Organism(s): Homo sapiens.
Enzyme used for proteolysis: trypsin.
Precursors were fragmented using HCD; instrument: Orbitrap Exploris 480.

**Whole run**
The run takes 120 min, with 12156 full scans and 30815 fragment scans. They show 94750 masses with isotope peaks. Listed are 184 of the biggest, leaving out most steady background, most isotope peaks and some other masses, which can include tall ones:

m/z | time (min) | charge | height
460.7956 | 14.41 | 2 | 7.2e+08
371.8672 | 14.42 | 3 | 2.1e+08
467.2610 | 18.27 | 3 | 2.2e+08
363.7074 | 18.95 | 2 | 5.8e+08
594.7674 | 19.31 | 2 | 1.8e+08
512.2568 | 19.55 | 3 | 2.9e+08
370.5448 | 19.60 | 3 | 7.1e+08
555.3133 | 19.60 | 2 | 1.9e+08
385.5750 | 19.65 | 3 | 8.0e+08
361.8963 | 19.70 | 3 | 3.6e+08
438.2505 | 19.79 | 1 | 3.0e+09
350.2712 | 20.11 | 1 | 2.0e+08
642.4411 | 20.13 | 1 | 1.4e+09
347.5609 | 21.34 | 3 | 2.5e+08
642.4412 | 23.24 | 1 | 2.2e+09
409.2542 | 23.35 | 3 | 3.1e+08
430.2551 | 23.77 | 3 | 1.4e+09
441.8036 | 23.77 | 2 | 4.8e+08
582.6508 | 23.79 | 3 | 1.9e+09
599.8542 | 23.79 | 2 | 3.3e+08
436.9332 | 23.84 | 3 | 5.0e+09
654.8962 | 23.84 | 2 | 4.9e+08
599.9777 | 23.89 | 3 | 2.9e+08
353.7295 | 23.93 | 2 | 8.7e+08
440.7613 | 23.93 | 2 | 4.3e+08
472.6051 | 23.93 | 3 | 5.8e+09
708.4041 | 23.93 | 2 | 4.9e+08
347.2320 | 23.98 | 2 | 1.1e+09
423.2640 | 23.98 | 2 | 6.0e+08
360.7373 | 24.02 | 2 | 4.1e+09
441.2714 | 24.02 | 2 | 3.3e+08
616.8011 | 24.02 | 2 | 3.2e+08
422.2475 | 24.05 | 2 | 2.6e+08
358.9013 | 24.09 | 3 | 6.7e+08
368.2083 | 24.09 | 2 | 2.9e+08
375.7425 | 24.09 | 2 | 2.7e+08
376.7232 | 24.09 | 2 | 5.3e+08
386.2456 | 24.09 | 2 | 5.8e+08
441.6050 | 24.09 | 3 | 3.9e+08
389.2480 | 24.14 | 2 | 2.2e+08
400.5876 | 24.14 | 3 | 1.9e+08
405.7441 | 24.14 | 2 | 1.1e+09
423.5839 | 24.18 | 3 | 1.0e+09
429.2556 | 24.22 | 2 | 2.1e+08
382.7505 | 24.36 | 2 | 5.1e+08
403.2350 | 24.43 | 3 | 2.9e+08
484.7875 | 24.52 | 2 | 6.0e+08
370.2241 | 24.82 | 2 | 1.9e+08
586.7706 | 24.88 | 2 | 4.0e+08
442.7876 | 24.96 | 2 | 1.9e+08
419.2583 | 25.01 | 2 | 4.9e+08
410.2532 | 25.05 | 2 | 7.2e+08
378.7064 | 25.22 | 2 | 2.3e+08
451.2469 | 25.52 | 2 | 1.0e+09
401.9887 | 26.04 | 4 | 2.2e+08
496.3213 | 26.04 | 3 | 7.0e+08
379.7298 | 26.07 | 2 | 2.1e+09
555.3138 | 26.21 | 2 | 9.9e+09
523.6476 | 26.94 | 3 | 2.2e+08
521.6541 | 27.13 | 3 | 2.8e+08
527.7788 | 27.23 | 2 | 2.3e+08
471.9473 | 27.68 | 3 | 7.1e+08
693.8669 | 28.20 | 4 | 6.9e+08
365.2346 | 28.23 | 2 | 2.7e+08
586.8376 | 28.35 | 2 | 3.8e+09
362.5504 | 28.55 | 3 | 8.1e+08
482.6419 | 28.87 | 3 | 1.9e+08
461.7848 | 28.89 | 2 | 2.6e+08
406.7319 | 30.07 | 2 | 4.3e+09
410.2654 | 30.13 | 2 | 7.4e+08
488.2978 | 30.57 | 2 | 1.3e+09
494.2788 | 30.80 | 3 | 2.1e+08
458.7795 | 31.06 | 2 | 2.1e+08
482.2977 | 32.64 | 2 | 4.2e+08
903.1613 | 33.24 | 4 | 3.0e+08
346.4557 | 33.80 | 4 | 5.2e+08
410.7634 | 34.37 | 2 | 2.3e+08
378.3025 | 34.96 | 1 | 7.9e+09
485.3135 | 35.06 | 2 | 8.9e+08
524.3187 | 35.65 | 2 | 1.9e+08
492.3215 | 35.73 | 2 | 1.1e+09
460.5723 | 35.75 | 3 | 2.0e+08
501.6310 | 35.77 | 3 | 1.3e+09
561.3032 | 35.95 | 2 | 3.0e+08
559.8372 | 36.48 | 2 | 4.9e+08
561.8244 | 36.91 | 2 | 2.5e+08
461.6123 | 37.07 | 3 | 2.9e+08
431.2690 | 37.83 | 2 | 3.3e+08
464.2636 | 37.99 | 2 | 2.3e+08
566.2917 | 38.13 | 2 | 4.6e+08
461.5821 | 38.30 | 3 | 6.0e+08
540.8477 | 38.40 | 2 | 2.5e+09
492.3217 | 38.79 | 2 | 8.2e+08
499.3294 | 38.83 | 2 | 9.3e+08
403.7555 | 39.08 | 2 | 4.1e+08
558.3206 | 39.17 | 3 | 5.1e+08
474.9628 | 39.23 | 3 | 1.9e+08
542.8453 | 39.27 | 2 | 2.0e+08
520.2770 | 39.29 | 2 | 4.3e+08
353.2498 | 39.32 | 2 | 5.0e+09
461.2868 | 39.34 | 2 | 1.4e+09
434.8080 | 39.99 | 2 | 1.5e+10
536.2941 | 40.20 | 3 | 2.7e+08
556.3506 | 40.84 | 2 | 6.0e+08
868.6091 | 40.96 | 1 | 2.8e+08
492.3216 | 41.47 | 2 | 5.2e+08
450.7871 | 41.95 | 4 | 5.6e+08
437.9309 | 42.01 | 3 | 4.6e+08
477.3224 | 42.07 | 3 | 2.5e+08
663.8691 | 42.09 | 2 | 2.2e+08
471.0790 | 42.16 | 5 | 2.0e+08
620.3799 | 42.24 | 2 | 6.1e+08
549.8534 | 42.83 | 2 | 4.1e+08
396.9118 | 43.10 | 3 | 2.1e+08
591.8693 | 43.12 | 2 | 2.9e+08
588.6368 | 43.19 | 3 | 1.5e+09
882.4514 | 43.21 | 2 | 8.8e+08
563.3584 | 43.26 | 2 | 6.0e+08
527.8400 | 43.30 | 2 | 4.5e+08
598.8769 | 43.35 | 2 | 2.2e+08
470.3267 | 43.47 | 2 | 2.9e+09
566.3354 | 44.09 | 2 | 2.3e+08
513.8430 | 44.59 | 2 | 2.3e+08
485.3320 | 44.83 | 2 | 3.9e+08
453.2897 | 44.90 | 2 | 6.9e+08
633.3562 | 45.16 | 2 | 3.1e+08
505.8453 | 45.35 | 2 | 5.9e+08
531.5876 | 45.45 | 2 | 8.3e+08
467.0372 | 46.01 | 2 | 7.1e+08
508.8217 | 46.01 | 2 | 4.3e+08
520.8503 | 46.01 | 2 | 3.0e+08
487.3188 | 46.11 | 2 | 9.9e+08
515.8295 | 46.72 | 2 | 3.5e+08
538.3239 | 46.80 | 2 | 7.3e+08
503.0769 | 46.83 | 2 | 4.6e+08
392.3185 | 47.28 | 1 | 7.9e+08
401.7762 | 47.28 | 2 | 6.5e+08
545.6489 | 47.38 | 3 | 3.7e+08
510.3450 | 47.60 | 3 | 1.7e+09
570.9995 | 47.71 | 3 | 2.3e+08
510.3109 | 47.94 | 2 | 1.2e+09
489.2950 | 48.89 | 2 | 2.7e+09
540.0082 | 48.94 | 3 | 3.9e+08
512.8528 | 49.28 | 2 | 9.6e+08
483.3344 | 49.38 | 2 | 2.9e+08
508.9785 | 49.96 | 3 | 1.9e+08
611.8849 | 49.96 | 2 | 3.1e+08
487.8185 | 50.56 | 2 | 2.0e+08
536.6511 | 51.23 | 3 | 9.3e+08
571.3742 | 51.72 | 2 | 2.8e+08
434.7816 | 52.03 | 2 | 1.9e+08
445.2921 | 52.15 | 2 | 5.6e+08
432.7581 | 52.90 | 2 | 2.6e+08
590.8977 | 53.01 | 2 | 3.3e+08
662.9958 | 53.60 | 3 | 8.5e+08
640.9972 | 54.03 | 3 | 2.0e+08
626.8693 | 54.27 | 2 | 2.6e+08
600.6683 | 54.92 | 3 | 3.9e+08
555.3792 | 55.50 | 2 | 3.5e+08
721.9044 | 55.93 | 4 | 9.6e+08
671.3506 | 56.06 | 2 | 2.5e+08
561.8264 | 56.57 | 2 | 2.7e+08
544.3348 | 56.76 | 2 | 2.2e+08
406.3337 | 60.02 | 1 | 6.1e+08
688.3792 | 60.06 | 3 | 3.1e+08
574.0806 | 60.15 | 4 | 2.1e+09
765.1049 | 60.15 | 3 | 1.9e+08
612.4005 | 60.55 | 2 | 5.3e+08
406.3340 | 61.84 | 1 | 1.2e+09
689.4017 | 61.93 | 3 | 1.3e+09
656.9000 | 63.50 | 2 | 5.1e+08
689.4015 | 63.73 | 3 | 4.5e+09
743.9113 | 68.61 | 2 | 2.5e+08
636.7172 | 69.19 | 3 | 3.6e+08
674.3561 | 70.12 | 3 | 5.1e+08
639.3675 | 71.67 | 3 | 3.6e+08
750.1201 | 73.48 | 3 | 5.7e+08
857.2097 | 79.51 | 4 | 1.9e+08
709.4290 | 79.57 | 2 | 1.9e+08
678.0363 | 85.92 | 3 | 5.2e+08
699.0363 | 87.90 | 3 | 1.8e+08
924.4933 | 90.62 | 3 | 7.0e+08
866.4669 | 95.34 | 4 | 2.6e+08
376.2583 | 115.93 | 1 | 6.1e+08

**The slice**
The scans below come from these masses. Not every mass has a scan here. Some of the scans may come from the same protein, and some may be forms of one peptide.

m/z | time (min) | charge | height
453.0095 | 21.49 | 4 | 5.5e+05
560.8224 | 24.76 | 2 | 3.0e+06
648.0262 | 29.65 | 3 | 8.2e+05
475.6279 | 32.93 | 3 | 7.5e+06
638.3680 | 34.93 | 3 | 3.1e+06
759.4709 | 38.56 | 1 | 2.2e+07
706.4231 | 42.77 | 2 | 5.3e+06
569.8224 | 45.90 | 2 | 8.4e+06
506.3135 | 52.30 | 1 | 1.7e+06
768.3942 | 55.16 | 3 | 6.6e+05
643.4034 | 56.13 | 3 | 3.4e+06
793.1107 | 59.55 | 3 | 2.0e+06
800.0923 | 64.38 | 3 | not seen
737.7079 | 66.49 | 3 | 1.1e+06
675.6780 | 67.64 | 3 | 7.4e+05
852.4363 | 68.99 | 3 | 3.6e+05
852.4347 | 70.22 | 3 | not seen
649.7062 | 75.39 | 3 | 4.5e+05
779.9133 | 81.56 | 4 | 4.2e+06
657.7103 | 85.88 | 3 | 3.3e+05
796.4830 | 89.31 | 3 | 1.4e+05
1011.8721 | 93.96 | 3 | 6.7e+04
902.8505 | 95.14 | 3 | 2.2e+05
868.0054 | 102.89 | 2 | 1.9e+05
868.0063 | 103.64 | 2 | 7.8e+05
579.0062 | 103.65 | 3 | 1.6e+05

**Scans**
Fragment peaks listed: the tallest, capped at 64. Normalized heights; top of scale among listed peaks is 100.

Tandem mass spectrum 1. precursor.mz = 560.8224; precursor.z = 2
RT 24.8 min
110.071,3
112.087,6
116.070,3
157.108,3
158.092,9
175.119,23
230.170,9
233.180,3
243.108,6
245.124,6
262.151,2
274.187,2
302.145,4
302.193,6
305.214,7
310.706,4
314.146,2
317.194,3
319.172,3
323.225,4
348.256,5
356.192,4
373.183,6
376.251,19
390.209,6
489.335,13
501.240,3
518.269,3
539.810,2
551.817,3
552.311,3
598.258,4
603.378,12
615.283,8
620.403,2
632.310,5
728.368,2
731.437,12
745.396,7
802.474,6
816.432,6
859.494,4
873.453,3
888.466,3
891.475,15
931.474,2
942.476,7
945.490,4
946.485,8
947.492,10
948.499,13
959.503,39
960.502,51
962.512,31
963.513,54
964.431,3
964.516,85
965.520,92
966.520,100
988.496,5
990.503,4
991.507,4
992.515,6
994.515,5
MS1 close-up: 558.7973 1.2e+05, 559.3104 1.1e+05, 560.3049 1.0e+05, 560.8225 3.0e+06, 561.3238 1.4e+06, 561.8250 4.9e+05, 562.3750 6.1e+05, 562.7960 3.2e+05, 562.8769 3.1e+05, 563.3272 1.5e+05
Sequence: (+304.21)-AINQAGSR 99%
Source protein: E3 ubiquitin-protein ligase Midline-1 (MID1, O15344) (or a close relative)
Annotated peaks:
immonium R-NH3	112.09
y(1)-H2O	157.11
y(1)-NH3	158.09
y(1)	175.12
y(2)-NH3	245.12
y(2)	262.15
y(3)-NH3	302.15
tag ion	305.21
internal NQA	314.15
y(3)	319.17
a(1)	348.26
internal INQ	356.19
y(4)-NH3	373.18
b(1)	376.25
y(4)	390.21
b(2)	489.34
y(5)-NH3	501.24
y(5)	518.27
parent-H2O^2	551.82
parent-NH3^2	552.31
b(3)	603.38
y(6)-NH3	615.28
y(6)	632.31
y(7)-NH3	728.37
b(4)	731.44
y(7)	745.40
b(5)	802.47
b(6)	859.49

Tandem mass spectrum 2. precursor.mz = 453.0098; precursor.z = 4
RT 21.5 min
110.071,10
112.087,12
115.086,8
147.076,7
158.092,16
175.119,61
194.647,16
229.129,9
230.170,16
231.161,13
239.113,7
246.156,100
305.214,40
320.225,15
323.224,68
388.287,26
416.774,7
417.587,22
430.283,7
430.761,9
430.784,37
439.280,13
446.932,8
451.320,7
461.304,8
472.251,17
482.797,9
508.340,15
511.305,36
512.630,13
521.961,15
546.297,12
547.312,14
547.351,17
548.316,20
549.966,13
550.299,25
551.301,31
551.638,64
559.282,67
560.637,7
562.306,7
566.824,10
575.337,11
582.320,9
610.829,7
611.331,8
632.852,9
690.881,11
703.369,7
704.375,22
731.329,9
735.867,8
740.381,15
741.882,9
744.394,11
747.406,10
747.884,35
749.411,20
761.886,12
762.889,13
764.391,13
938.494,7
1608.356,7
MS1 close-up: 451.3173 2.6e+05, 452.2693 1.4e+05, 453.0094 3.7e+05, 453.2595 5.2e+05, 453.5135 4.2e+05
Sequence: (+304.21)-RQGK(+304.21)GDSPEAR 99%
Source protein: Vinculin (VCL, P18206)
Annotated peaks:
immonium R-NH3	112.09
y(1)-NH3	158.09
y(1)	175.12
y(2)-NH3	229.13
b(1)^2	231.16
y(2)	246.16
tag ion	305.21
b(6)^3	417.59
y(4)	472.25
b(9)^3	521.96
internal GK(+304.21)G	547.35
y(5)	559.28
y(8)^2	582.32
y(9)^2	610.83
y(9)^2 isotope	611.33
y(7)	731.33

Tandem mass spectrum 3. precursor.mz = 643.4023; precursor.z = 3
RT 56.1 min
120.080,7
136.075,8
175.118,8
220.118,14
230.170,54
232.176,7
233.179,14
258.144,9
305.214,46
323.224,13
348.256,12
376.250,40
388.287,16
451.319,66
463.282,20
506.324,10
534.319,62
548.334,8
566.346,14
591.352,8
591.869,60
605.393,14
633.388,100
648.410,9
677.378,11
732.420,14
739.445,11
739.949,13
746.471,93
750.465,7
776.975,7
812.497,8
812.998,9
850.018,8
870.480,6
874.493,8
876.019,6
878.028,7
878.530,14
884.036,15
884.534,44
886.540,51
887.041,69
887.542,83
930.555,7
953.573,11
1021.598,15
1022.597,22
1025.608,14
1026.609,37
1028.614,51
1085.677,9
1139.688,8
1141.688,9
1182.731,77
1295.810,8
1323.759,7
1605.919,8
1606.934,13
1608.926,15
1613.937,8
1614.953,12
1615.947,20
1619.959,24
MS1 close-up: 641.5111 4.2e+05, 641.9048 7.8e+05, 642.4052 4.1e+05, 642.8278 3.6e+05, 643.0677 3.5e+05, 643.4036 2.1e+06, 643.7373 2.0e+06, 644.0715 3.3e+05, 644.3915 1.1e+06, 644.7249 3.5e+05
Sequence: (+304.21)-ASAVIPSK(+304.21)DK(+304.21) 99%
Source protein: Inter-alpha-trypsin inhibitor heavy chain H5 (ITIH5, Q86UX2)
Annotated peaks:
internal SAV	258.14
tag ion	305.21
a(1)	348.26
b(1)	376.25
y(1)	451.32
b(2)	463.28
a(3)	506.32
b(3)	534.32
y(2)-H2O	548.33
y(2)	566.35
y(5)^2	591.87
a(4)	605.39
b(4)	633.39
y(6)^2	648.41
internal PSK(+304.21)D	732.42
b(9)^2	739.45
b(9)^2 isotope	739.95
b(5)	746.47
y(9)^2	776.98
b(7)	930.56
y(4)	1085.68
y(5)	1182.73
y(6)	1295.81

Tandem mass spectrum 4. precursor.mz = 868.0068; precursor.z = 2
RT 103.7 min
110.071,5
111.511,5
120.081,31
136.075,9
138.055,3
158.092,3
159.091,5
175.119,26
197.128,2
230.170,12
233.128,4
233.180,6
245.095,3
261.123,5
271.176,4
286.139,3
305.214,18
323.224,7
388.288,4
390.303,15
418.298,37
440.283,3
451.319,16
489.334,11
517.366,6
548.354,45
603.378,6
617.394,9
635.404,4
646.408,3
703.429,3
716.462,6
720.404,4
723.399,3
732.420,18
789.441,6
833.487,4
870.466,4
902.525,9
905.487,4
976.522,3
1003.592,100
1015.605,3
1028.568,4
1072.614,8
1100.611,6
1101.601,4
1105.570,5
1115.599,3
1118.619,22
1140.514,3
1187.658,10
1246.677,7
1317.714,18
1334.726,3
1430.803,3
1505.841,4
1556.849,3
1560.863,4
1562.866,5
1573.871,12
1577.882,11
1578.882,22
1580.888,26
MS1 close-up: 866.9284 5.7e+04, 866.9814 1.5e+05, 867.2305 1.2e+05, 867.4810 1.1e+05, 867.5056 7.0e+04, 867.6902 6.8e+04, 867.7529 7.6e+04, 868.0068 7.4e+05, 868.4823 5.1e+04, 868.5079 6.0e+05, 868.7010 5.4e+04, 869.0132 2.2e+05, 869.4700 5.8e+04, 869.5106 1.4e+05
Sequence: (+304.21)-IAQN(+0.98)GILGDFIIR 99%
Source protein: Inter-alpha-trypsin inhibitor heavy chain H5 (ITIH5, Q86UX2)
Annotated peaks:
immonium F	120.08
y(1)-NH3	158.09
y(1)	175.12
y(2)-NH3	271.18
internal N(+0.98)GI	286.14
tag ion	305.21
a(1)	390.30
b(1)	418.30
b(2)	489.33
y(4)	548.35
b(3)	617.39
y(6)	720.40
b(4)	732.42
b(5)	789.44
y(7)	833.49
b(6)	902.53
y(9)	1003.59
b(7)	1015.61
y(10)-H2O	1100.61
y(10)-NH3	1101.60
y(10)	1118.62
b(9)	1187.66
y(11)	1246.68
y(12)	1317.71
b(10)	1334.73

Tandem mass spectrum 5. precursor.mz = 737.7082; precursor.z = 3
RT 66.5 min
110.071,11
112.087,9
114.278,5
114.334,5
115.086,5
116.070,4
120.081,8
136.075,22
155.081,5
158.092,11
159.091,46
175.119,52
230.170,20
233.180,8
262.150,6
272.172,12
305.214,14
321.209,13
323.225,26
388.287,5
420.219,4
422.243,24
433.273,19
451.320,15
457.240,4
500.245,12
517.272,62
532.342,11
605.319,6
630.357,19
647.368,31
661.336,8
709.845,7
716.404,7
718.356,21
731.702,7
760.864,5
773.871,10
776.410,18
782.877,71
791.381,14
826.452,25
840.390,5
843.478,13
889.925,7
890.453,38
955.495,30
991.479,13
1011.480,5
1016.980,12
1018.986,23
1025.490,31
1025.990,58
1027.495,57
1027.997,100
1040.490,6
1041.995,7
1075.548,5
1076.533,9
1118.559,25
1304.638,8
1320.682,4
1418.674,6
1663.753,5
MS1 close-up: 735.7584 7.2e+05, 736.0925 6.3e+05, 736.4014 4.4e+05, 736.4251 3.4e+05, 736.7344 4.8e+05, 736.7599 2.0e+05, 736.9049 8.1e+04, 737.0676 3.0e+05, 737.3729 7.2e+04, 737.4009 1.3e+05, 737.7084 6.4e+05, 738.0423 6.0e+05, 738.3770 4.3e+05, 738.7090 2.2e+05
Sequence: (+304.21)-QVDENWYEGRIPGTSR 99%
Source protein: Sorbin and SH3 domain-containing protein 1 (SORBS1, Q9BX66)
Annotated peaks:
immonium R-NH3	112.09
immonium Y	136.08
internal PG	155.08
y(1)-NH3	158.09
immonium W	159.09
y(1)	175.12
y(2)	262.15
tag ion	305.21
y(4)	420.22
y(8)^2	422.24
b(1)	433.27
y(5)-NH3	500.25
y(5)	517.27
b(2)	532.34
y(6)	630.36
b(3)	647.37
y(11)^2	661.34
y(12)-NH3^2	709.85
y(12)^2	718.36
parent-H2O^3	731.70
y(13)-H2O^2	773.87
b(4)	776.41
y(13)^2	782.88
b(10)^2	791.38
y(8)-NH3	826.45
y(14)^2	840.39
y(8)	843.48
y(15)^2	889.93
b(5)	890.45
y(9)-NH3	955.50
b(6)	1076.53
y(10)-NH3	1118.56
y(11)-NH3	1304.64
y(12)-NH3	1418.67

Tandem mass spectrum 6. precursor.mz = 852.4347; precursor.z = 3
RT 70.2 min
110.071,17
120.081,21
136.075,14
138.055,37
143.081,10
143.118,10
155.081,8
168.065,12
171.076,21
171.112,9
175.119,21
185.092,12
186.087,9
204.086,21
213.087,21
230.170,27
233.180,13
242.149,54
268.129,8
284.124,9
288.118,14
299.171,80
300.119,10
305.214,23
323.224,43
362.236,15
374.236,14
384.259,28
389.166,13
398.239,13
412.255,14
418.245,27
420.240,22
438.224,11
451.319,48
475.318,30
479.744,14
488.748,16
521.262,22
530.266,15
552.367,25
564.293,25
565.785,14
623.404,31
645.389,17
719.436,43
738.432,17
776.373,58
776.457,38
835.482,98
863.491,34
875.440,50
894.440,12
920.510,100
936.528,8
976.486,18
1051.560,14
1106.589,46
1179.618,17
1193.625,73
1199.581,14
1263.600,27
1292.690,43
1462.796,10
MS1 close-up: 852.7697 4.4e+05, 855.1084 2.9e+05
Sequence: (+304.21)-DGSPDVTTADIGAN(+0.98)TPDATK(+304.21) 99%
Source protein: N-acetylmuramoyl-L-alanine amidase (PGLYRP2, Q96PD5)
Annotated peaks:
internal IGA	242.15
internal PDA	284.12
internal TAD	288.12
internal SPD	300.12
tag ion	305.21
internal TTAD	389.17
y(5)^2	418.25
b(1)	420.24
y(1)	451.32
y(2)	552.37
b(3)	564.29
y(3)	623.40
y(4)	738.43
b(5)	776.37
y(5)	835.48
b(6)	875.44
y(6)	936.53
b(7)	976.49
y(7)	1051.56
y(9)	1179.62
b(10)	1263.60
y(10)	1292.69

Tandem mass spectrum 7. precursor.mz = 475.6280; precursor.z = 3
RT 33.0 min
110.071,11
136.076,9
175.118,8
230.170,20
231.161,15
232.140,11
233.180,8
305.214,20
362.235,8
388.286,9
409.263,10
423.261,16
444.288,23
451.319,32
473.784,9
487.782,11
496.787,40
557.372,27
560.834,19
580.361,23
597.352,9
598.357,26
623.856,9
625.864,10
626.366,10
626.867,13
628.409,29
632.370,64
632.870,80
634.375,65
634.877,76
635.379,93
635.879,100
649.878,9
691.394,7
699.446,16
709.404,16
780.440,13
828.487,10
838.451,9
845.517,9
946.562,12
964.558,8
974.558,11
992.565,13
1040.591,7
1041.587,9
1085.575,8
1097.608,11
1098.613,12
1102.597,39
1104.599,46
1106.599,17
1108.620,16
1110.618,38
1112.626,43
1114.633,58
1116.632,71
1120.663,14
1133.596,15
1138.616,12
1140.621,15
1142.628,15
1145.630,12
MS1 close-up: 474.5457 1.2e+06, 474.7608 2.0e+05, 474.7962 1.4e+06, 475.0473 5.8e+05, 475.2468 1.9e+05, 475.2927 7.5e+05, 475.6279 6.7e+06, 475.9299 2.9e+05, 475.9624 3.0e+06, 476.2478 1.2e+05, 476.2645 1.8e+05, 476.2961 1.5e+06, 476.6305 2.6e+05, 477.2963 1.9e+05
Sequence: (+304.21)-RIAAEEK(+304.21) 99%
Source protein: MAP7 domain-containing protein 3 (MAP7D3, Q8IWC1) (or a close relative)
Annotated peaks:
b(1)^2	231.16
tag ion	305.21
b(5)^2	423.26
y(1)	451.32
y(6)-H2O^2	473.78
b(6)^2	487.78
b(2)-NH3	557.37
y(2)	580.36
b(3)-NH3	628.41
y(3)-H2O	691.39
b(4)-NH3	699.45
y(3)	709.40
y(4)	780.44
b(5)-NH3	828.49
b(5)	845.52
a(6)	946.56
y(6)	964.56
b(6)	974.56

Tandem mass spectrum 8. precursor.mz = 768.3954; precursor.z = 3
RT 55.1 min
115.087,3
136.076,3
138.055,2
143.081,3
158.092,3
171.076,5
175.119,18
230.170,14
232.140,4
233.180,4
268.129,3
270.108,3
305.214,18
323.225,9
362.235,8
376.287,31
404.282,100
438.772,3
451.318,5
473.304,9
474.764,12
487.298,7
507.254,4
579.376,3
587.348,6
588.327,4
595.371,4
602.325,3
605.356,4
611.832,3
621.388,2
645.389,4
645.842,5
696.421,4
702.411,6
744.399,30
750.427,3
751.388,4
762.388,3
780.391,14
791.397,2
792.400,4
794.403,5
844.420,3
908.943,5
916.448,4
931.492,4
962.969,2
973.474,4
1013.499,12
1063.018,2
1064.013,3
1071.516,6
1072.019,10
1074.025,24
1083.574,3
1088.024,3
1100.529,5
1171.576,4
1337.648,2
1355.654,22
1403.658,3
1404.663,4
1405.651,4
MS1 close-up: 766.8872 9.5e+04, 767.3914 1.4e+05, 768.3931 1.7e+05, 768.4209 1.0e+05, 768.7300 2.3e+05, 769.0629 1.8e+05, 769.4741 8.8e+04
Sequence: (+304.21)-GW(+15.99)LRDPSASPGDAGEQAIR 70%; something unlisted 30%
Source protein: Vinculin (VCL, P18206), if the peptide is right
Annotated peaks:
y(1)-NH3	158.09
y(1)	175.12
internal PGD	270.11
tag ion	305.21
b(1)	362.24
b(5)^2	474.76
y(4)	487.30
y(10)^2	507.25
b(8)^2	602.33
b(9)^2	645.84
y(7)	744.40
parent-H2O^3	762.39
b(12)^2	780.39
b(14)^2	844.42
b(15)^2	908.94
y(9)	916.45
b(5)-NH3	931.49
y(10)	1013.50
y(11)	1100.53
y(12)	1171.58
y(14)-H2O	1337.65
y(14)	1355.65

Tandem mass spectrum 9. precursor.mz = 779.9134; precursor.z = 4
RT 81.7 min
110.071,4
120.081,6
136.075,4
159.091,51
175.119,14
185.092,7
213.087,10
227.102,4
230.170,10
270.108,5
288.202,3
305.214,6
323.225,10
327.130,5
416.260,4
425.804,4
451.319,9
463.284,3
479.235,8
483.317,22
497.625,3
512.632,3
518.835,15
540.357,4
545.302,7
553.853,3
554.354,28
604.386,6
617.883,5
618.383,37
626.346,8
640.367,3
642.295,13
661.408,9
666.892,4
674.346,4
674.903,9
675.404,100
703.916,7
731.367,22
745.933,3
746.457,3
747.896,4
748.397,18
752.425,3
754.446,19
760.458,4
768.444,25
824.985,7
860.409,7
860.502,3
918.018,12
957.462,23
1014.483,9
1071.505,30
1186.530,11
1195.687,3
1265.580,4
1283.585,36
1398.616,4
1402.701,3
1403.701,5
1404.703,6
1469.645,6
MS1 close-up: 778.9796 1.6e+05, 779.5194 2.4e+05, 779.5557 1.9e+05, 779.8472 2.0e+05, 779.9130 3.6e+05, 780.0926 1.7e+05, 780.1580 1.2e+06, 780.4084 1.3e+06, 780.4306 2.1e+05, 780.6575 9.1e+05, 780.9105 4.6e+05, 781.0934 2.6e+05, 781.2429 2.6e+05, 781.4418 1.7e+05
Sequence: (+304.21)-K(+304.21)IDAAQNWLADPNGGPEGEEQIR 99%
Source protein: Vinculin (VCL, P18206)
Annotated peaks:
immonium W	159.09
y(1)	175.12
internal DP-CO	185.09
internal DP	213.09
internal PE	227.10
y(2)	288.20
tag ion	305.21
internal DPN	327.13
y(3)	416.26
b(2)^2	425.80
y(8)^2	479.24
b(3)^2	483.32
b(4)^2	518.84
y(4)	545.30
b(5)^2	554.35
b(6)^2	618.38
b(7)-NH3^2	666.89
y(5)	674.35
b(7)^2	675.40
y(6)	731.37
b(8)^2	768.44
b(9)^2	824.99
y(7)	860.41
b(10)^2	860.50
b(11)^2	918.02
y(8)	957.46
y(9)	1014.48
y(10)	1071.51
y(12)-NH3	1265.58

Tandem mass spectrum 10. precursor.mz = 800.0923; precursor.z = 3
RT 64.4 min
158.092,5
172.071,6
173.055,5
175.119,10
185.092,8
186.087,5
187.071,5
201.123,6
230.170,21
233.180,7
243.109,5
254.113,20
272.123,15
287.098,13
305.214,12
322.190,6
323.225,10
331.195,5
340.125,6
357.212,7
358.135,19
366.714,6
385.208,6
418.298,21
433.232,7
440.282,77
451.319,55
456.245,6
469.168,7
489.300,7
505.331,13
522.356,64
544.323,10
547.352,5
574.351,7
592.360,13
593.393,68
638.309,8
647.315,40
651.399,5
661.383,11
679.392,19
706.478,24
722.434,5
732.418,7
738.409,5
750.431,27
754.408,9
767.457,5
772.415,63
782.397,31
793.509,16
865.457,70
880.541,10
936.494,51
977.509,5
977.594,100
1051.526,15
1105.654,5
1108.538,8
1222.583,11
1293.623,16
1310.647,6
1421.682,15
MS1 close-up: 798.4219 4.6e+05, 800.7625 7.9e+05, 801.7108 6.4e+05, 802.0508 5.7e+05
Sequence: (+304.21)-LSSSADAN(+0.98)GNAQPSSLAAK(+304.21) 99%
Source protein: Sorbin and SH3 domain-containing protein 1 (SORBS1, Q9BX66)
Annotated peaks:
internal NA-CO	158.09
internal GN	172.07
internal N(+0.98)G	173.06
internal PS	185.09
internal NA	186.09
internal AD	187.07
internal SL	201.12
internal GNA	243.11
internal PSS-H2O	254.11
internal PSS	272.12
internal N(+0.98)GN	287.10
tag ion	305.21
internal AN(+0.98)GN	358.14
internal PSSL	385.21
b(1)	418.30
y(1)	451.32
internal PSSLA	456.25
y(7)^2	489.30
b(2)	505.33
y(2)	522.36
y(8)-H2O^2	544.32
b(3)-H2O	574.35
b(3)	592.36
y(3)	593.39
a(4)	651.40
b(4)-H2O	661.38
b(4)	679.39
y(4)	706.48
a(5)	722.43
b(5)-H2O	732.42
b(5)	750.43
y(5)	793.51
b(6)	865.46
y(6)	880.54
b(7)	936.49
y(7)	977.59
b(8)	1051.53
y(8)	1105.65
b(9)	1108.54
b(10)	1222.58
b(11)	1293.62
b(12)	1421.68

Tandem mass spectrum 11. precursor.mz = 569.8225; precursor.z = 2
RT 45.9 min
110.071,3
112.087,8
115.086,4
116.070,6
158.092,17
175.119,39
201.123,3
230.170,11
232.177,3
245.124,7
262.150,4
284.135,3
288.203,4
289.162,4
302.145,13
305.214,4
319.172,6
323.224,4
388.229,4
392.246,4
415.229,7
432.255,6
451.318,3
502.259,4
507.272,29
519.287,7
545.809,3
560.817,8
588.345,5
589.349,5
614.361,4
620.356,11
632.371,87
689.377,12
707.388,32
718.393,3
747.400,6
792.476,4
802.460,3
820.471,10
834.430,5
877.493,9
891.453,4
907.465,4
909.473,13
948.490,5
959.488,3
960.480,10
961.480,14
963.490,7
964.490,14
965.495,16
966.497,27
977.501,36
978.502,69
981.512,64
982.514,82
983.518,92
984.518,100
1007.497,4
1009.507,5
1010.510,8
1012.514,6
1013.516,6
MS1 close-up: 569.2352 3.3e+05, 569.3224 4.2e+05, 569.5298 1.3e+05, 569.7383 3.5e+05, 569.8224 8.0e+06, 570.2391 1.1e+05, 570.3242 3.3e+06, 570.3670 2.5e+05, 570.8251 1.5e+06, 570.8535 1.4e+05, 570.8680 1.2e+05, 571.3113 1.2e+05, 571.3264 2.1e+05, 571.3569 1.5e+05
Sequence: (+304.21)-SDLSLGSR 99%
Source protein: Sorting nexin-18 (SNX18, Q96RF0)
Annotated peaks:
immonium R-NH3	112.09
y(1)-NH3	158.09
y(1)	175.12
y(2)-NH3	245.12
y(2)	262.15
y(3)-NH3	302.15
tag ion	305.21
y(3)	319.17
b(1)	392.25
y(4)-NH3	415.23
y(4)	432.26
y(5)-NH3	502.26
b(2)	507.27
y(5)	519.29
parent-H2O^2	560.82
y(6)-H2O	614.36
b(3)	620.36
y(6)	632.37
b(4)-H2O	689.38
b(4)	707.39
y(7)	747.40
a(5)	792.48
b(5)-H2O	802.46
b(5)	820.47
b(6)	877.49

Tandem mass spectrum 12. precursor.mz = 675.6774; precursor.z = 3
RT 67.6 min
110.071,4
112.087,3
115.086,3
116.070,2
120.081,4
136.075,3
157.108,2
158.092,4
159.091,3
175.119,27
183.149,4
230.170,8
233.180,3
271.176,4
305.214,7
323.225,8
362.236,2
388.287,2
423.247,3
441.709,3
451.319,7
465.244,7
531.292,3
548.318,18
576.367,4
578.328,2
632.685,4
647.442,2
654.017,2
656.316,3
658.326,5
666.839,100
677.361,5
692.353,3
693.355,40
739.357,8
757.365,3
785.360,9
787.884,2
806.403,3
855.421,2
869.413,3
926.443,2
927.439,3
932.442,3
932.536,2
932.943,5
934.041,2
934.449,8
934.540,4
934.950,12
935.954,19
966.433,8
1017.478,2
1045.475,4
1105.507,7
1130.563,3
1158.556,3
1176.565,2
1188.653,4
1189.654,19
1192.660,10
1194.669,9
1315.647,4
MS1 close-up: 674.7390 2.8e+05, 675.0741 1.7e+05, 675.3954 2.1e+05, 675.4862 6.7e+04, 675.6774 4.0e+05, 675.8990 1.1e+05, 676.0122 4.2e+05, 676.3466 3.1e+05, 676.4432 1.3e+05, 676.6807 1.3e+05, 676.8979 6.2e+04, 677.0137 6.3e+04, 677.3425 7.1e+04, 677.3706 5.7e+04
Sequence: (+304.21)-C(+57.02)IDPIRC(+57.02)EEPYLR 99%
Source protein: Fibulin-5 (FBLN5, Q9UBX5)
Annotated peaks:
immonium R-NH3	112.09
immonium Y	136.08
y(1)-H2O	157.11
y(1)-NH3	158.09
y(1)	175.12
y(2)-NH3	271.18
tag ion	305.21
b(1)	465.24
y(4)-NH3	531.29
y(4)	548.32
b(2)	578.33
internal PIRC(+57.02)E	656.32
y(10)-NH3^2	658.33
y(10)^2	666.84
y(5)	677.36
b(3)	693.36
b(9)^2	739.36
internal PIRC(+57.02)EE	785.36
b(10)^2	787.88
y(6)	806.40
b(11)^2	869.41
y(7)	966.43
y(8)-NH3	1105.51
y(10)-NH3	1315.65

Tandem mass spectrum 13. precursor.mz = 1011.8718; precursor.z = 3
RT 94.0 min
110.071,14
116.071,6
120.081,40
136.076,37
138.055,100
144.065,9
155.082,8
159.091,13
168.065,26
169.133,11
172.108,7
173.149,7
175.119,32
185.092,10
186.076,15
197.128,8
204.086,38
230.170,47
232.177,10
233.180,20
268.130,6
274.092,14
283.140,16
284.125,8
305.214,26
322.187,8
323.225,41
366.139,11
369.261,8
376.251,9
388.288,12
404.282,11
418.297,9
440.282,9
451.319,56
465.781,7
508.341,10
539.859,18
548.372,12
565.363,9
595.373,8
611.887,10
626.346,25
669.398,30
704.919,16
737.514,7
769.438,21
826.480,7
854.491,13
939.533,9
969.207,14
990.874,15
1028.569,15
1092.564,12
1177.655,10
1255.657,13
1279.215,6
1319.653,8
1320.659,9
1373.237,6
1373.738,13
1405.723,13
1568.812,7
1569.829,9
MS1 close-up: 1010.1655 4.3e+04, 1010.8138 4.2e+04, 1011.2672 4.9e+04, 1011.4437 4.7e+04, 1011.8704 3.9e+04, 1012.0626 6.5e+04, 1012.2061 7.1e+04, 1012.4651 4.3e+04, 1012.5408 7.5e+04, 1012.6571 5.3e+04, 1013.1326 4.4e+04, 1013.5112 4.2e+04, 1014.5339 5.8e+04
Sequence: no confident match

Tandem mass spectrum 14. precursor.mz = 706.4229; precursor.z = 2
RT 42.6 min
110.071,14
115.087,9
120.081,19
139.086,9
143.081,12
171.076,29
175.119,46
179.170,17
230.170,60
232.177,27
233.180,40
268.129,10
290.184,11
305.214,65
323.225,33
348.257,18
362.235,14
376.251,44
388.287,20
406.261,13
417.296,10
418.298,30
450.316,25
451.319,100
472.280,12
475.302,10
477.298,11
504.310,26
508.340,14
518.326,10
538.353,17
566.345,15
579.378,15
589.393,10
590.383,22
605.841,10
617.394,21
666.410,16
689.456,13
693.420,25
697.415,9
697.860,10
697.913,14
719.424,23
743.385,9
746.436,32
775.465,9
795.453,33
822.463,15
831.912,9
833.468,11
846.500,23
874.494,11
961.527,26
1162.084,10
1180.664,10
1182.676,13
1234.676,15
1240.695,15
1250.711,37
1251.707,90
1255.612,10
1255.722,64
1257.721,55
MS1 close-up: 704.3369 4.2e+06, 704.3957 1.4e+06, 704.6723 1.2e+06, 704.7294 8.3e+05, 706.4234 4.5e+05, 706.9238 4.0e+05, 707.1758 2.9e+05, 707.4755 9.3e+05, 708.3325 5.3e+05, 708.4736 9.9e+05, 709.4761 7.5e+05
Sequence: (+304.21)-AQLEQSK(+304.21) 75%; something unlisted 25%
Annotated peaks:
tag ion	305.21
a(1)	348.26
b(1)	376.25
y(1)	451.32
b(2)	504.31
y(2)	538.35
b(3)	617.39
y(3)	666.41
parent-H2O^2	697.42
parent-NH3^2	697.91
b(4)	746.44
y(4)	795.45
a(5)	846.50
b(5)	874.49
b(6)	961.53

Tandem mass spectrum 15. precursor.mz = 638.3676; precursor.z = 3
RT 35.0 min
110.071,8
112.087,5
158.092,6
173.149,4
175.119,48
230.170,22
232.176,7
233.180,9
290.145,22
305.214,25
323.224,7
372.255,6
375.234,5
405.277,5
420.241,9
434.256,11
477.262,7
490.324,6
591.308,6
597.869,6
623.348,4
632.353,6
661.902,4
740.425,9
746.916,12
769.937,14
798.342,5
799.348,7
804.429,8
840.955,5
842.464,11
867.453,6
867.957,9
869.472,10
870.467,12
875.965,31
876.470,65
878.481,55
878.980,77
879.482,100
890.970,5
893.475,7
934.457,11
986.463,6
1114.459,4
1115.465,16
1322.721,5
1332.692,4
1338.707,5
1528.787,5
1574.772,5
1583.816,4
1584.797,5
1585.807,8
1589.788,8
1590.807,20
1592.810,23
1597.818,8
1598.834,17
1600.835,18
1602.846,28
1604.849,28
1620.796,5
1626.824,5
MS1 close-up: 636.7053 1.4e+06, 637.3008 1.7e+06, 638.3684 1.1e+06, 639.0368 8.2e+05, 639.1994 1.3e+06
Sequence: (+304.21)-EIK(+304.21)SQQSEVTR 90%
Source protein: SH3 domain-binding glutamic acid-rich-like protein 3 (SH3BGRL3, Q9H299)
Annotated peaks:
immonium R-NH3	112.09
y(1)-NH3	158.09
y(1)	175.12
tag ion	305.21
y(3)	375.23
b(1)	434.26
b(3)^2	490.32
y(5)	591.31
b(5)^2	597.87
b(6)^2	661.90
y(10)^2	740.43
b(8)^2	769.94
y(8)	934.46

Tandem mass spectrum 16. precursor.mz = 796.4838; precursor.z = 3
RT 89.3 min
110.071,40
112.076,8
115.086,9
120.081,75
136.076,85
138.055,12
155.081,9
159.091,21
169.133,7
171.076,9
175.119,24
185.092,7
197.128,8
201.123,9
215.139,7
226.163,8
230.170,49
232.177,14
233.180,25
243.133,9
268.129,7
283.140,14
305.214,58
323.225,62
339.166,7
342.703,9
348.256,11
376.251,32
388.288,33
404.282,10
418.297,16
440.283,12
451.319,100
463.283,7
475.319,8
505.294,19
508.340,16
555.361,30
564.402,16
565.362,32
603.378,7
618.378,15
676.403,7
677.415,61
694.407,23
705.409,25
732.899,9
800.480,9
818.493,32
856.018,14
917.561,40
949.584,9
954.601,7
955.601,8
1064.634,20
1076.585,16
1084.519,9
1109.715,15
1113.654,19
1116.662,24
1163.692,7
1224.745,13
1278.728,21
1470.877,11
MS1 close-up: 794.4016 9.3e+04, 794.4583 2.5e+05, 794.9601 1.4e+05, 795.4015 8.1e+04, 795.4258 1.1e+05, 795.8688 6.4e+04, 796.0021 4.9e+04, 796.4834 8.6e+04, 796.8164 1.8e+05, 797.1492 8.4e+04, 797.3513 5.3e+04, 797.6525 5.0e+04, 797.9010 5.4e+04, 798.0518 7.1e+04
Sequence: (+304.21)-AELSLVFVDK(+304.21)PEK(+304.21) 99%
Source protein: Long-chain-fatty-acid--CoA ligase 1 (ACSL1, P33121)
Annotated peaks:
immonium F	120.08
internal LS	201.12
internal EL-CO	215.14
y(1)^2	226.16
internal EL	243.13
tag ion	305.21
a(1)	348.26
b(1)	376.25
y(1)	451.32
b(2)	505.29
y(4)^2	555.36
b(3)	618.38
y(3)	677.42
b(4)	705.41
b(5)-H2O	800.48
b(5)	818.49
b(10)^2	856.02
b(6)	917.56
b(7)	1064.63
y(4)	1109.72
b(8)	1163.69
y(5)	1224.75
b(9)	1278.73
y(7)	1470.88

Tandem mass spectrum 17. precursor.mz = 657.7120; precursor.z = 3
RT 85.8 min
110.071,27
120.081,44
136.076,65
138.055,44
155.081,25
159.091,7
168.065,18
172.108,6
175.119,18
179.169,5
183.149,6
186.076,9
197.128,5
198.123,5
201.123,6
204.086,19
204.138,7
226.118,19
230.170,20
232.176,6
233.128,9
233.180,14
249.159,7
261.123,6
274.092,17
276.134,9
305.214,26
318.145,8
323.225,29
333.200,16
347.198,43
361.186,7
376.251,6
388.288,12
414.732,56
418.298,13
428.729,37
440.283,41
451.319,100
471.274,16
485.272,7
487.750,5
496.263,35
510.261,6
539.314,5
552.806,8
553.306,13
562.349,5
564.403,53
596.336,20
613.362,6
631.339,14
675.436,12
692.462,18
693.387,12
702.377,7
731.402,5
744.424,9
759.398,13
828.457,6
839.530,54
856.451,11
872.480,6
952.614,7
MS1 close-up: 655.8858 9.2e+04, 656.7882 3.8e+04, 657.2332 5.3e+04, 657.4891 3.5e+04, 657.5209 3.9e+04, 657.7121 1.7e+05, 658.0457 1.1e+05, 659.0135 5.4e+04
Sequence: (+304.21)-YPGAYYIFQIK(+304.21) 99%
Source protein: Fibulin-5 (FBLN5, Q9UBX5)
Annotated peaks:
immonium F	120.08
immonium Y	136.08
internal PGA	226.12
tag ion	305.21
a(1)	440.28
y(1)	451.32
y(2)	564.40
y(3)-NH3	675.44
y(3)	692.46
b(4)	693.39
a(5)	828.46
y(4)	839.53
b(5)	856.45
y(5)	952.61

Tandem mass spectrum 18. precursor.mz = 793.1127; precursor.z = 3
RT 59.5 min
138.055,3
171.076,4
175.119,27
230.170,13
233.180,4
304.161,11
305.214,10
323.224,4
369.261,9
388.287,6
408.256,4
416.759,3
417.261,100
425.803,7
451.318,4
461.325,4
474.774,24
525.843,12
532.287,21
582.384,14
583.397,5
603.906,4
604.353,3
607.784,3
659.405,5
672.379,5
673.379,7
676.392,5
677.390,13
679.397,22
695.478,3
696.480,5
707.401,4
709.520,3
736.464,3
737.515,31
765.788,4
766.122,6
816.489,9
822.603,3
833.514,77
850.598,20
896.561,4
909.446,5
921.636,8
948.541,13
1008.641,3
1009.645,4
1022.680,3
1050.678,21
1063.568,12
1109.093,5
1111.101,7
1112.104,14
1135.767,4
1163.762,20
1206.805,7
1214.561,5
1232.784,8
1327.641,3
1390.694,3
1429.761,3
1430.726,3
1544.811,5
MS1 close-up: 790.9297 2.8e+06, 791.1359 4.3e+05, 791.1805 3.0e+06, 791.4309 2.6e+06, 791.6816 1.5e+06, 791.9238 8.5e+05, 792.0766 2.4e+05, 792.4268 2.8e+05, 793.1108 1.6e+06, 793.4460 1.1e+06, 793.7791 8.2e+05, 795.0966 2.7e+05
Sequence: (+304.21)-K(+304.21)IAELC(+47.98)DDPK(+304.21)ER 90%
Source protein: Vinculin (VCL, P18206)
Annotated peaks:
y(1)	175.12
y(2)	304.16
tag ion	305.21
b(1)^2	369.26
y(4)-H2O^2	408.26
y(4)^2	417.26
b(2)^2	425.80
b(3)^2	461.33
y(5)^2	474.77
b(4)^2	525.84
y(6)^2	532.29
b(5)^2	582.38
y(7)^2	607.78
internal PK(+304.21)E	659.41
a(1)	709.52
y(3)	736.46
b(1)	737.52
y(4)-NH3	816.49
a(2)	822.60
y(4)	833.51
b(2)	850.60
b(3)	921.64
y(5)	948.54
a(4)	1022.68
b(4)	1050.68
y(6)	1063.57
a(5)	1135.77
b(5)	1163.76
y(7)	1214.56
y(8)	1327.64
b(8)	1544.81

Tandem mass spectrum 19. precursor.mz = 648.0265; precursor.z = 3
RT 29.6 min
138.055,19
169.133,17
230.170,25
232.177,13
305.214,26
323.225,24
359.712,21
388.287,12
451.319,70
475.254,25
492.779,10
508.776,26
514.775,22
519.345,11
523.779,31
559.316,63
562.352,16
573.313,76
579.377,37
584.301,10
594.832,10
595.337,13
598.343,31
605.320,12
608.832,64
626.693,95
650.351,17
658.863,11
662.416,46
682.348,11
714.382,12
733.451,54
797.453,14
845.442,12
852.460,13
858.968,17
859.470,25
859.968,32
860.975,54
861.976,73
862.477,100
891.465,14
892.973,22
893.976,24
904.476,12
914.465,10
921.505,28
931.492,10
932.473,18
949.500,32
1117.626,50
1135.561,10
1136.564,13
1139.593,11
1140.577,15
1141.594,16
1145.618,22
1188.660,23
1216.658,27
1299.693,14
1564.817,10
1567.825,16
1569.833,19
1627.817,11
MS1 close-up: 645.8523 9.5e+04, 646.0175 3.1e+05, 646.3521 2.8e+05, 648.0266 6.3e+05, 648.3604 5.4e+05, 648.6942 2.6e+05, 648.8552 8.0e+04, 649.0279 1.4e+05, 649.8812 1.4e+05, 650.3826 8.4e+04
Sequence: (+304.21)-ARGQ(+0.98)GSSPVAM(+15.99)QK(+304.21) 95%
Source protein: Vinculin (VCL, P18206)
Annotated peaks:
tag ion	305.21
b(4)^2	359.71
y(1)	451.32
b(7)^2	475.25
b(8)-H2O^2	514.78
b(8)^2	523.78
y(2)-NH3	562.35
b(9)^2	573.31
y(2)	579.38
b(10)^2	608.83
parent-CH4SO^3	626.69
y(3)-CH4SO	662.42
b(11)^2	682.35
y(4)-CH4SO	733.45
y(4)	797.45
b(6)-NH3	845.44
b(6)	862.48
a(7)	921.51
b(7)-H2O	931.49
b(7)-NH3	932.47
b(7)	949.50
a(9)	1117.63
b(9)	1145.62
a(10)	1188.66
b(10)	1216.66
b(11)-CH4SO	1299.69

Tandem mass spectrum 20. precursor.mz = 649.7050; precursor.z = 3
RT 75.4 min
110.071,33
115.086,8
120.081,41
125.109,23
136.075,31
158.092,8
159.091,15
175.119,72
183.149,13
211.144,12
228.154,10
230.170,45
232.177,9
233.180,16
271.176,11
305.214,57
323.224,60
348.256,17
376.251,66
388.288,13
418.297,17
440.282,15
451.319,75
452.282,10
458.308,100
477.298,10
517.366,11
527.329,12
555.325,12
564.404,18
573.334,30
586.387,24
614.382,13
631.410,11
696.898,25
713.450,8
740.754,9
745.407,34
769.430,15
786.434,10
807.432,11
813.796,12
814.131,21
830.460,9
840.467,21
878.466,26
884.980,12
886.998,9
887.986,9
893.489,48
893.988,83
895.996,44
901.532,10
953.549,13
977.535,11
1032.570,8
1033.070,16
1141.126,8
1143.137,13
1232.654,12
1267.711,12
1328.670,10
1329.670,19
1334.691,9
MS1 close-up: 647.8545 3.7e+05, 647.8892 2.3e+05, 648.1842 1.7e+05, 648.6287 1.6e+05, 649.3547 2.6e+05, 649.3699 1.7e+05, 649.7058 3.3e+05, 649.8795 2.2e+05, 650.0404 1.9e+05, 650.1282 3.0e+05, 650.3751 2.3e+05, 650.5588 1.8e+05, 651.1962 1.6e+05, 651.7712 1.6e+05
Sequence: (+304.21)-ATWSGAVLAGRDAVLR 99%
Source protein: Alpha-1B-glycoprotein (A1BG, P04217)
Annotated peaks:
y(1)-NH3	158.09
immonium W	159.09
y(1)	175.12
y(2)-NH3	271.18
tag ion	305.21
a(1)	348.26
b(1)	376.25
y(4)	458.31
b(2)	477.30
y(5)-H2O	555.33
y(5)	573.33
b(12)^2	745.41
y(7)-NH3	769.43
y(15)^2	786.43
b(5)	807.43
b(14)^2	830.46
y(8)-NH3	840.47
b(6)	878.47
b(15)^2	887.00
y(9)-NH3	953.55
b(7)	977.54
y(13)-NH3	1267.71

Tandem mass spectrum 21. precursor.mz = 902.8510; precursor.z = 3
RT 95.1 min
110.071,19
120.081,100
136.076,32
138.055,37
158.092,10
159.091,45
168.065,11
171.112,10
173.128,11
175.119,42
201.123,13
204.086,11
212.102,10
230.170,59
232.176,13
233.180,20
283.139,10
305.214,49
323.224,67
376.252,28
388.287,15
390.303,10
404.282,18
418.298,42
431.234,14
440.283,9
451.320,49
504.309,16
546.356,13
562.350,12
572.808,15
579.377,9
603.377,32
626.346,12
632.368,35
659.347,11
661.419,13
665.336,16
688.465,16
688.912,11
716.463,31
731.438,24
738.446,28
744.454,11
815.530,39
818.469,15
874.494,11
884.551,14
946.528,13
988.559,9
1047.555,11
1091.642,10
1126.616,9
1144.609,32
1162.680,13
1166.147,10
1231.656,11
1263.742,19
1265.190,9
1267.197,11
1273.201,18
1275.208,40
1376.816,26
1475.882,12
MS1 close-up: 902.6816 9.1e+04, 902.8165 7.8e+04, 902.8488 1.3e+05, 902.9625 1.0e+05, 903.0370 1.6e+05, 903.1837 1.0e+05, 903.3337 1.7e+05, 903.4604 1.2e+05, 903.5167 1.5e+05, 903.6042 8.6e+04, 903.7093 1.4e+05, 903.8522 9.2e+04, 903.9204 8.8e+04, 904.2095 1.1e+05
Sequence: (+304.21)-AQQVSQGLDVLTAK(+304.21)VENAAR 99%
Source protein: Vinculin (VCL, P18206)
Annotated peaks:
y(1)-NH3	158.09
y(1)	175.12
tag ion	305.21
b(1)	376.25
y(4)	431.23
b(2)	504.31
b(3)	632.37
y(6)	659.35
internal K(+304.21)VE	661.42
y(10)^2	688.91
b(4)	731.44
y(11)^2	738.45
b(5)	818.47
b(6)	946.53
y(16)^2	988.56
y(7)	1091.64
y(8)	1162.68
y(19)^2	1166.15
b(9)	1231.66
y(9)	1263.74
y(10)	1376.82
y(11)	1475.88

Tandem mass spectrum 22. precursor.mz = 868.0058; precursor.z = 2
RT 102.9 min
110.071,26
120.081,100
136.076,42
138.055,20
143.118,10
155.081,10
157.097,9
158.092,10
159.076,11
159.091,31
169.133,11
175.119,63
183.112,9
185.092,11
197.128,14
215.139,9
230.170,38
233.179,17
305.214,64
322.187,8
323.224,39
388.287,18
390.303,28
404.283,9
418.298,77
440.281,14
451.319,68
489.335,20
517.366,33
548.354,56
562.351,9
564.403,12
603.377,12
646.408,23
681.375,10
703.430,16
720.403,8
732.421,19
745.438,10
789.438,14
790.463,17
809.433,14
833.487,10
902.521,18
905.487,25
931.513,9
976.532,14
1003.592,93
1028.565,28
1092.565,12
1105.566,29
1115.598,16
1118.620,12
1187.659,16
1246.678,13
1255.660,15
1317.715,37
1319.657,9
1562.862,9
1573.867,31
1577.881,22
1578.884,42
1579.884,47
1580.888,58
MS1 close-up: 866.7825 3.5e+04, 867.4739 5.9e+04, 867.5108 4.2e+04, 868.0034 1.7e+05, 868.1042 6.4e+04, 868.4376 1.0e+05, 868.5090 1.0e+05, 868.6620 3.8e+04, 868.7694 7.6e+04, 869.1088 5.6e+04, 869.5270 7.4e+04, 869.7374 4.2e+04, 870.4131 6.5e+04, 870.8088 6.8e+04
Same precursor as scan 4. Shared peaks include scan 4's y(1), y(4), y(6), y(7), y(9), y(10), y(11) and y(12).
Sequence: (+304.21)-IAQN(+0.98)GILGDFIIR 99%
Source protein: Inter-alpha-trypsin inhibitor heavy chain H5 (ITIH5, Q86UX2)
Annotated peaks:
immonium F	120.08
y(1)-NH3	158.09
y(1)	175.12
tag ion	305.21
a(1)	390.30
b(1)	418.30
b(2)	489.34
y(4)	548.35
y(6)	720.40
b(4)	732.42
b(5)	789.44
y(7)	833.49
b(6)	902.52
y(9)	1003.59
y(10)	1118.62
b(9)	1187.66
y(11)	1246.68
y(12)	1317.72

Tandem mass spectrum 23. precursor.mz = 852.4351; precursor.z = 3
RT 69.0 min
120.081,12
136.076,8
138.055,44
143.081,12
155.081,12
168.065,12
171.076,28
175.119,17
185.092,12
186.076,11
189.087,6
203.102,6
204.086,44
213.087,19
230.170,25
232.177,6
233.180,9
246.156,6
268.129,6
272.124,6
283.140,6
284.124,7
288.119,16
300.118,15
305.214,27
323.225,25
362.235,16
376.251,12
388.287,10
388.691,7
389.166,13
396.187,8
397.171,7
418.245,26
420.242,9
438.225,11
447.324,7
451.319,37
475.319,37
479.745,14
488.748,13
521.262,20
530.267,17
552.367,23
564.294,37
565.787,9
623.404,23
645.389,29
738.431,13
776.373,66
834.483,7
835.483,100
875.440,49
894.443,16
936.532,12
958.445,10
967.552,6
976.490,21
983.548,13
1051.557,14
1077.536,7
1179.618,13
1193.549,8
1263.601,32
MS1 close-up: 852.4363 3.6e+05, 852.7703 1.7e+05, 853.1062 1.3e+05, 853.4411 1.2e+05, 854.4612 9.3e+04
Same precursor as scan 6. Shared peaks include that scan's y(2), y(3), y(4), y(5), y(5)^2, y(6), y(7) and y(9).
Sequence: (+304.21)-DGSPDVTTADIGAN(+0.98)TPDATK(+304.21) 99%
Source protein: N-acetylmuramoyl-L-alanine amidase (PGLYRP2, Q96PD5)
Annotated peaks:
internal SP	185.09
internal TT	203.10
internal PD	213.09
internal PDA	284.12
internal TAD	288.12
internal SPD	300.12
tag ion	305.21
internal TTAD	389.17
y(5)^2	418.25
b(1)	420.24
y(1)	451.32
y(2)	552.37
b(3)	564.29
y(3)	623.40
y(4)	738.43
b(5)	776.37
y(5)	835.48
b(6)	875.44
y(6)	936.53
b(7)	976.49
y(7)	1051.56
b(8)	1077.54
y(9)	1179.62
b(10)	1263.60

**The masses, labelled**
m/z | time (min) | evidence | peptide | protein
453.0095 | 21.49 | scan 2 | (+304.21)-RQGK(+304.21)GDSPEAR | VCL
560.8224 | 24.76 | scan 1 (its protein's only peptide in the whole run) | (+304.21)-AINQAGSR | MID1 (or a close relative) (rests on one peptide)
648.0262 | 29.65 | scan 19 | (+304.21)-ARGQ(+0.98)GSSPVAM(+15.99)QK(+304.21) | VCL
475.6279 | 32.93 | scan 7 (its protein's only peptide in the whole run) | (+304.21)-RIAAEEK(+304.21) | MAP7D3 (or a close relative) (rests on one peptide)
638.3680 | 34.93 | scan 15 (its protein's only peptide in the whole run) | (+304.21)-EIK(+304.21)SQQSEVTR | SH3BGRL3 (rests on one peptide)
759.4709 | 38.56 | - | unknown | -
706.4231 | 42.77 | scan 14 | (+304.21)-AQLEQSK(+304.21) (uncertain) | -
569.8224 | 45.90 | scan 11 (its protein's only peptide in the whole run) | (+304.21)-SDLSLGSR | SNX18 (rests on one peptide)
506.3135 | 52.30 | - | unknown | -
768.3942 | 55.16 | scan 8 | (+304.21)-GW(+15.99)LRDPSASPGDAGEQAIR (uncertain) | VCL, if the peptide is right
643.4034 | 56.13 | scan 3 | (+304.21)-ASAVIPSK(+304.21)DK(+304.21) | ITIH5
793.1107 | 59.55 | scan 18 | (+304.21)-K(+304.21)IAELC(+47.98)DDPK(+304.21)ER | VCL
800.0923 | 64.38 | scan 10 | (+304.21)-LSSSADAN(+0.98)GNAQPSSLAAK(+304.21) | SORBS1
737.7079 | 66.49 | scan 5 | (+304.21)-QVDENWYEGRIPGTSR | SORBS1
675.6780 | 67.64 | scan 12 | (+304.21)-C(+57.02)IDPIRC(+57.02)EEPYLR | FBLN5
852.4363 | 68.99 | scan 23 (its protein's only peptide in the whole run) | (+304.21)-DGSPDVTTADIGAN(+0.98)TPDATK(+304.21) | PGLYRP2 (rests on one peptide)
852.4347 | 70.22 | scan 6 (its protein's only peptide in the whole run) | (+304.21)-DGSPDVTTADIGAN(+0.98)TPDATK(+304.21) | PGLYRP2 (rests on one peptide)
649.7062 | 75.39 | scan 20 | (+304.21)-ATWSGAVLAGRDAVLR | A1BG
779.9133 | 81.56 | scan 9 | (+304.21)-K(+304.21)IDAAQNWLADPNGGPEGEEQIR | VCL
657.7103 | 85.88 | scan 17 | (+304.21)-YPGAYYIFQIK(+304.21) | FBLN5
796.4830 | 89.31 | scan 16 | (+304.21)-AELSLVFVDK(+304.21)PEK(+304.21) | ACSL1
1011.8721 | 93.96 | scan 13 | unknown | -
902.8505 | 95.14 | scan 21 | (+304.21)-AQQVSQGLDVLTAK(+304.21)VENAAR | VCL
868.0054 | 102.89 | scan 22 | (+304.21)-IAQN(+0.98)GILGDFIIR | ITIH5
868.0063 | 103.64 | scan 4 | (+304.21)-IAQN(+0.98)GILGDFIIR | ITIH5
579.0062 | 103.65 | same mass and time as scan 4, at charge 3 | (+304.21)-IAQN(+0.98)GILGDFIIR | ITIH5

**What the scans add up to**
- Scans 2, 9, 18, 19 and 21: 5 peptides of Vinculin (VCL, P18206). These scans cover residues 340-372, 387-409, 417-428 and 450-460 of its 1134 residues. Scan 8 may belong here too.
- Scans 3, 4 and 22: 2 peptides of Inter-alpha-trypsin inhibitor heavy chain H5 (ITIH5, Q86UX2). These scans cover residues 143-152 and 249-261 of its 942 residues.
- Scans 5 and 10: 2 peptides of Sorbin and SH3 domain-containing protein 1 (SORBS1, Q9BX66). These scans cover residues 114-132 and 899-914 of its 1292 residues.
- Scans 12 and 17: 2 peptides of Fibulin-5 (FBLN5, Q9UBX5). These scans cover residues 314-326 and 374-384 of its 448 residues.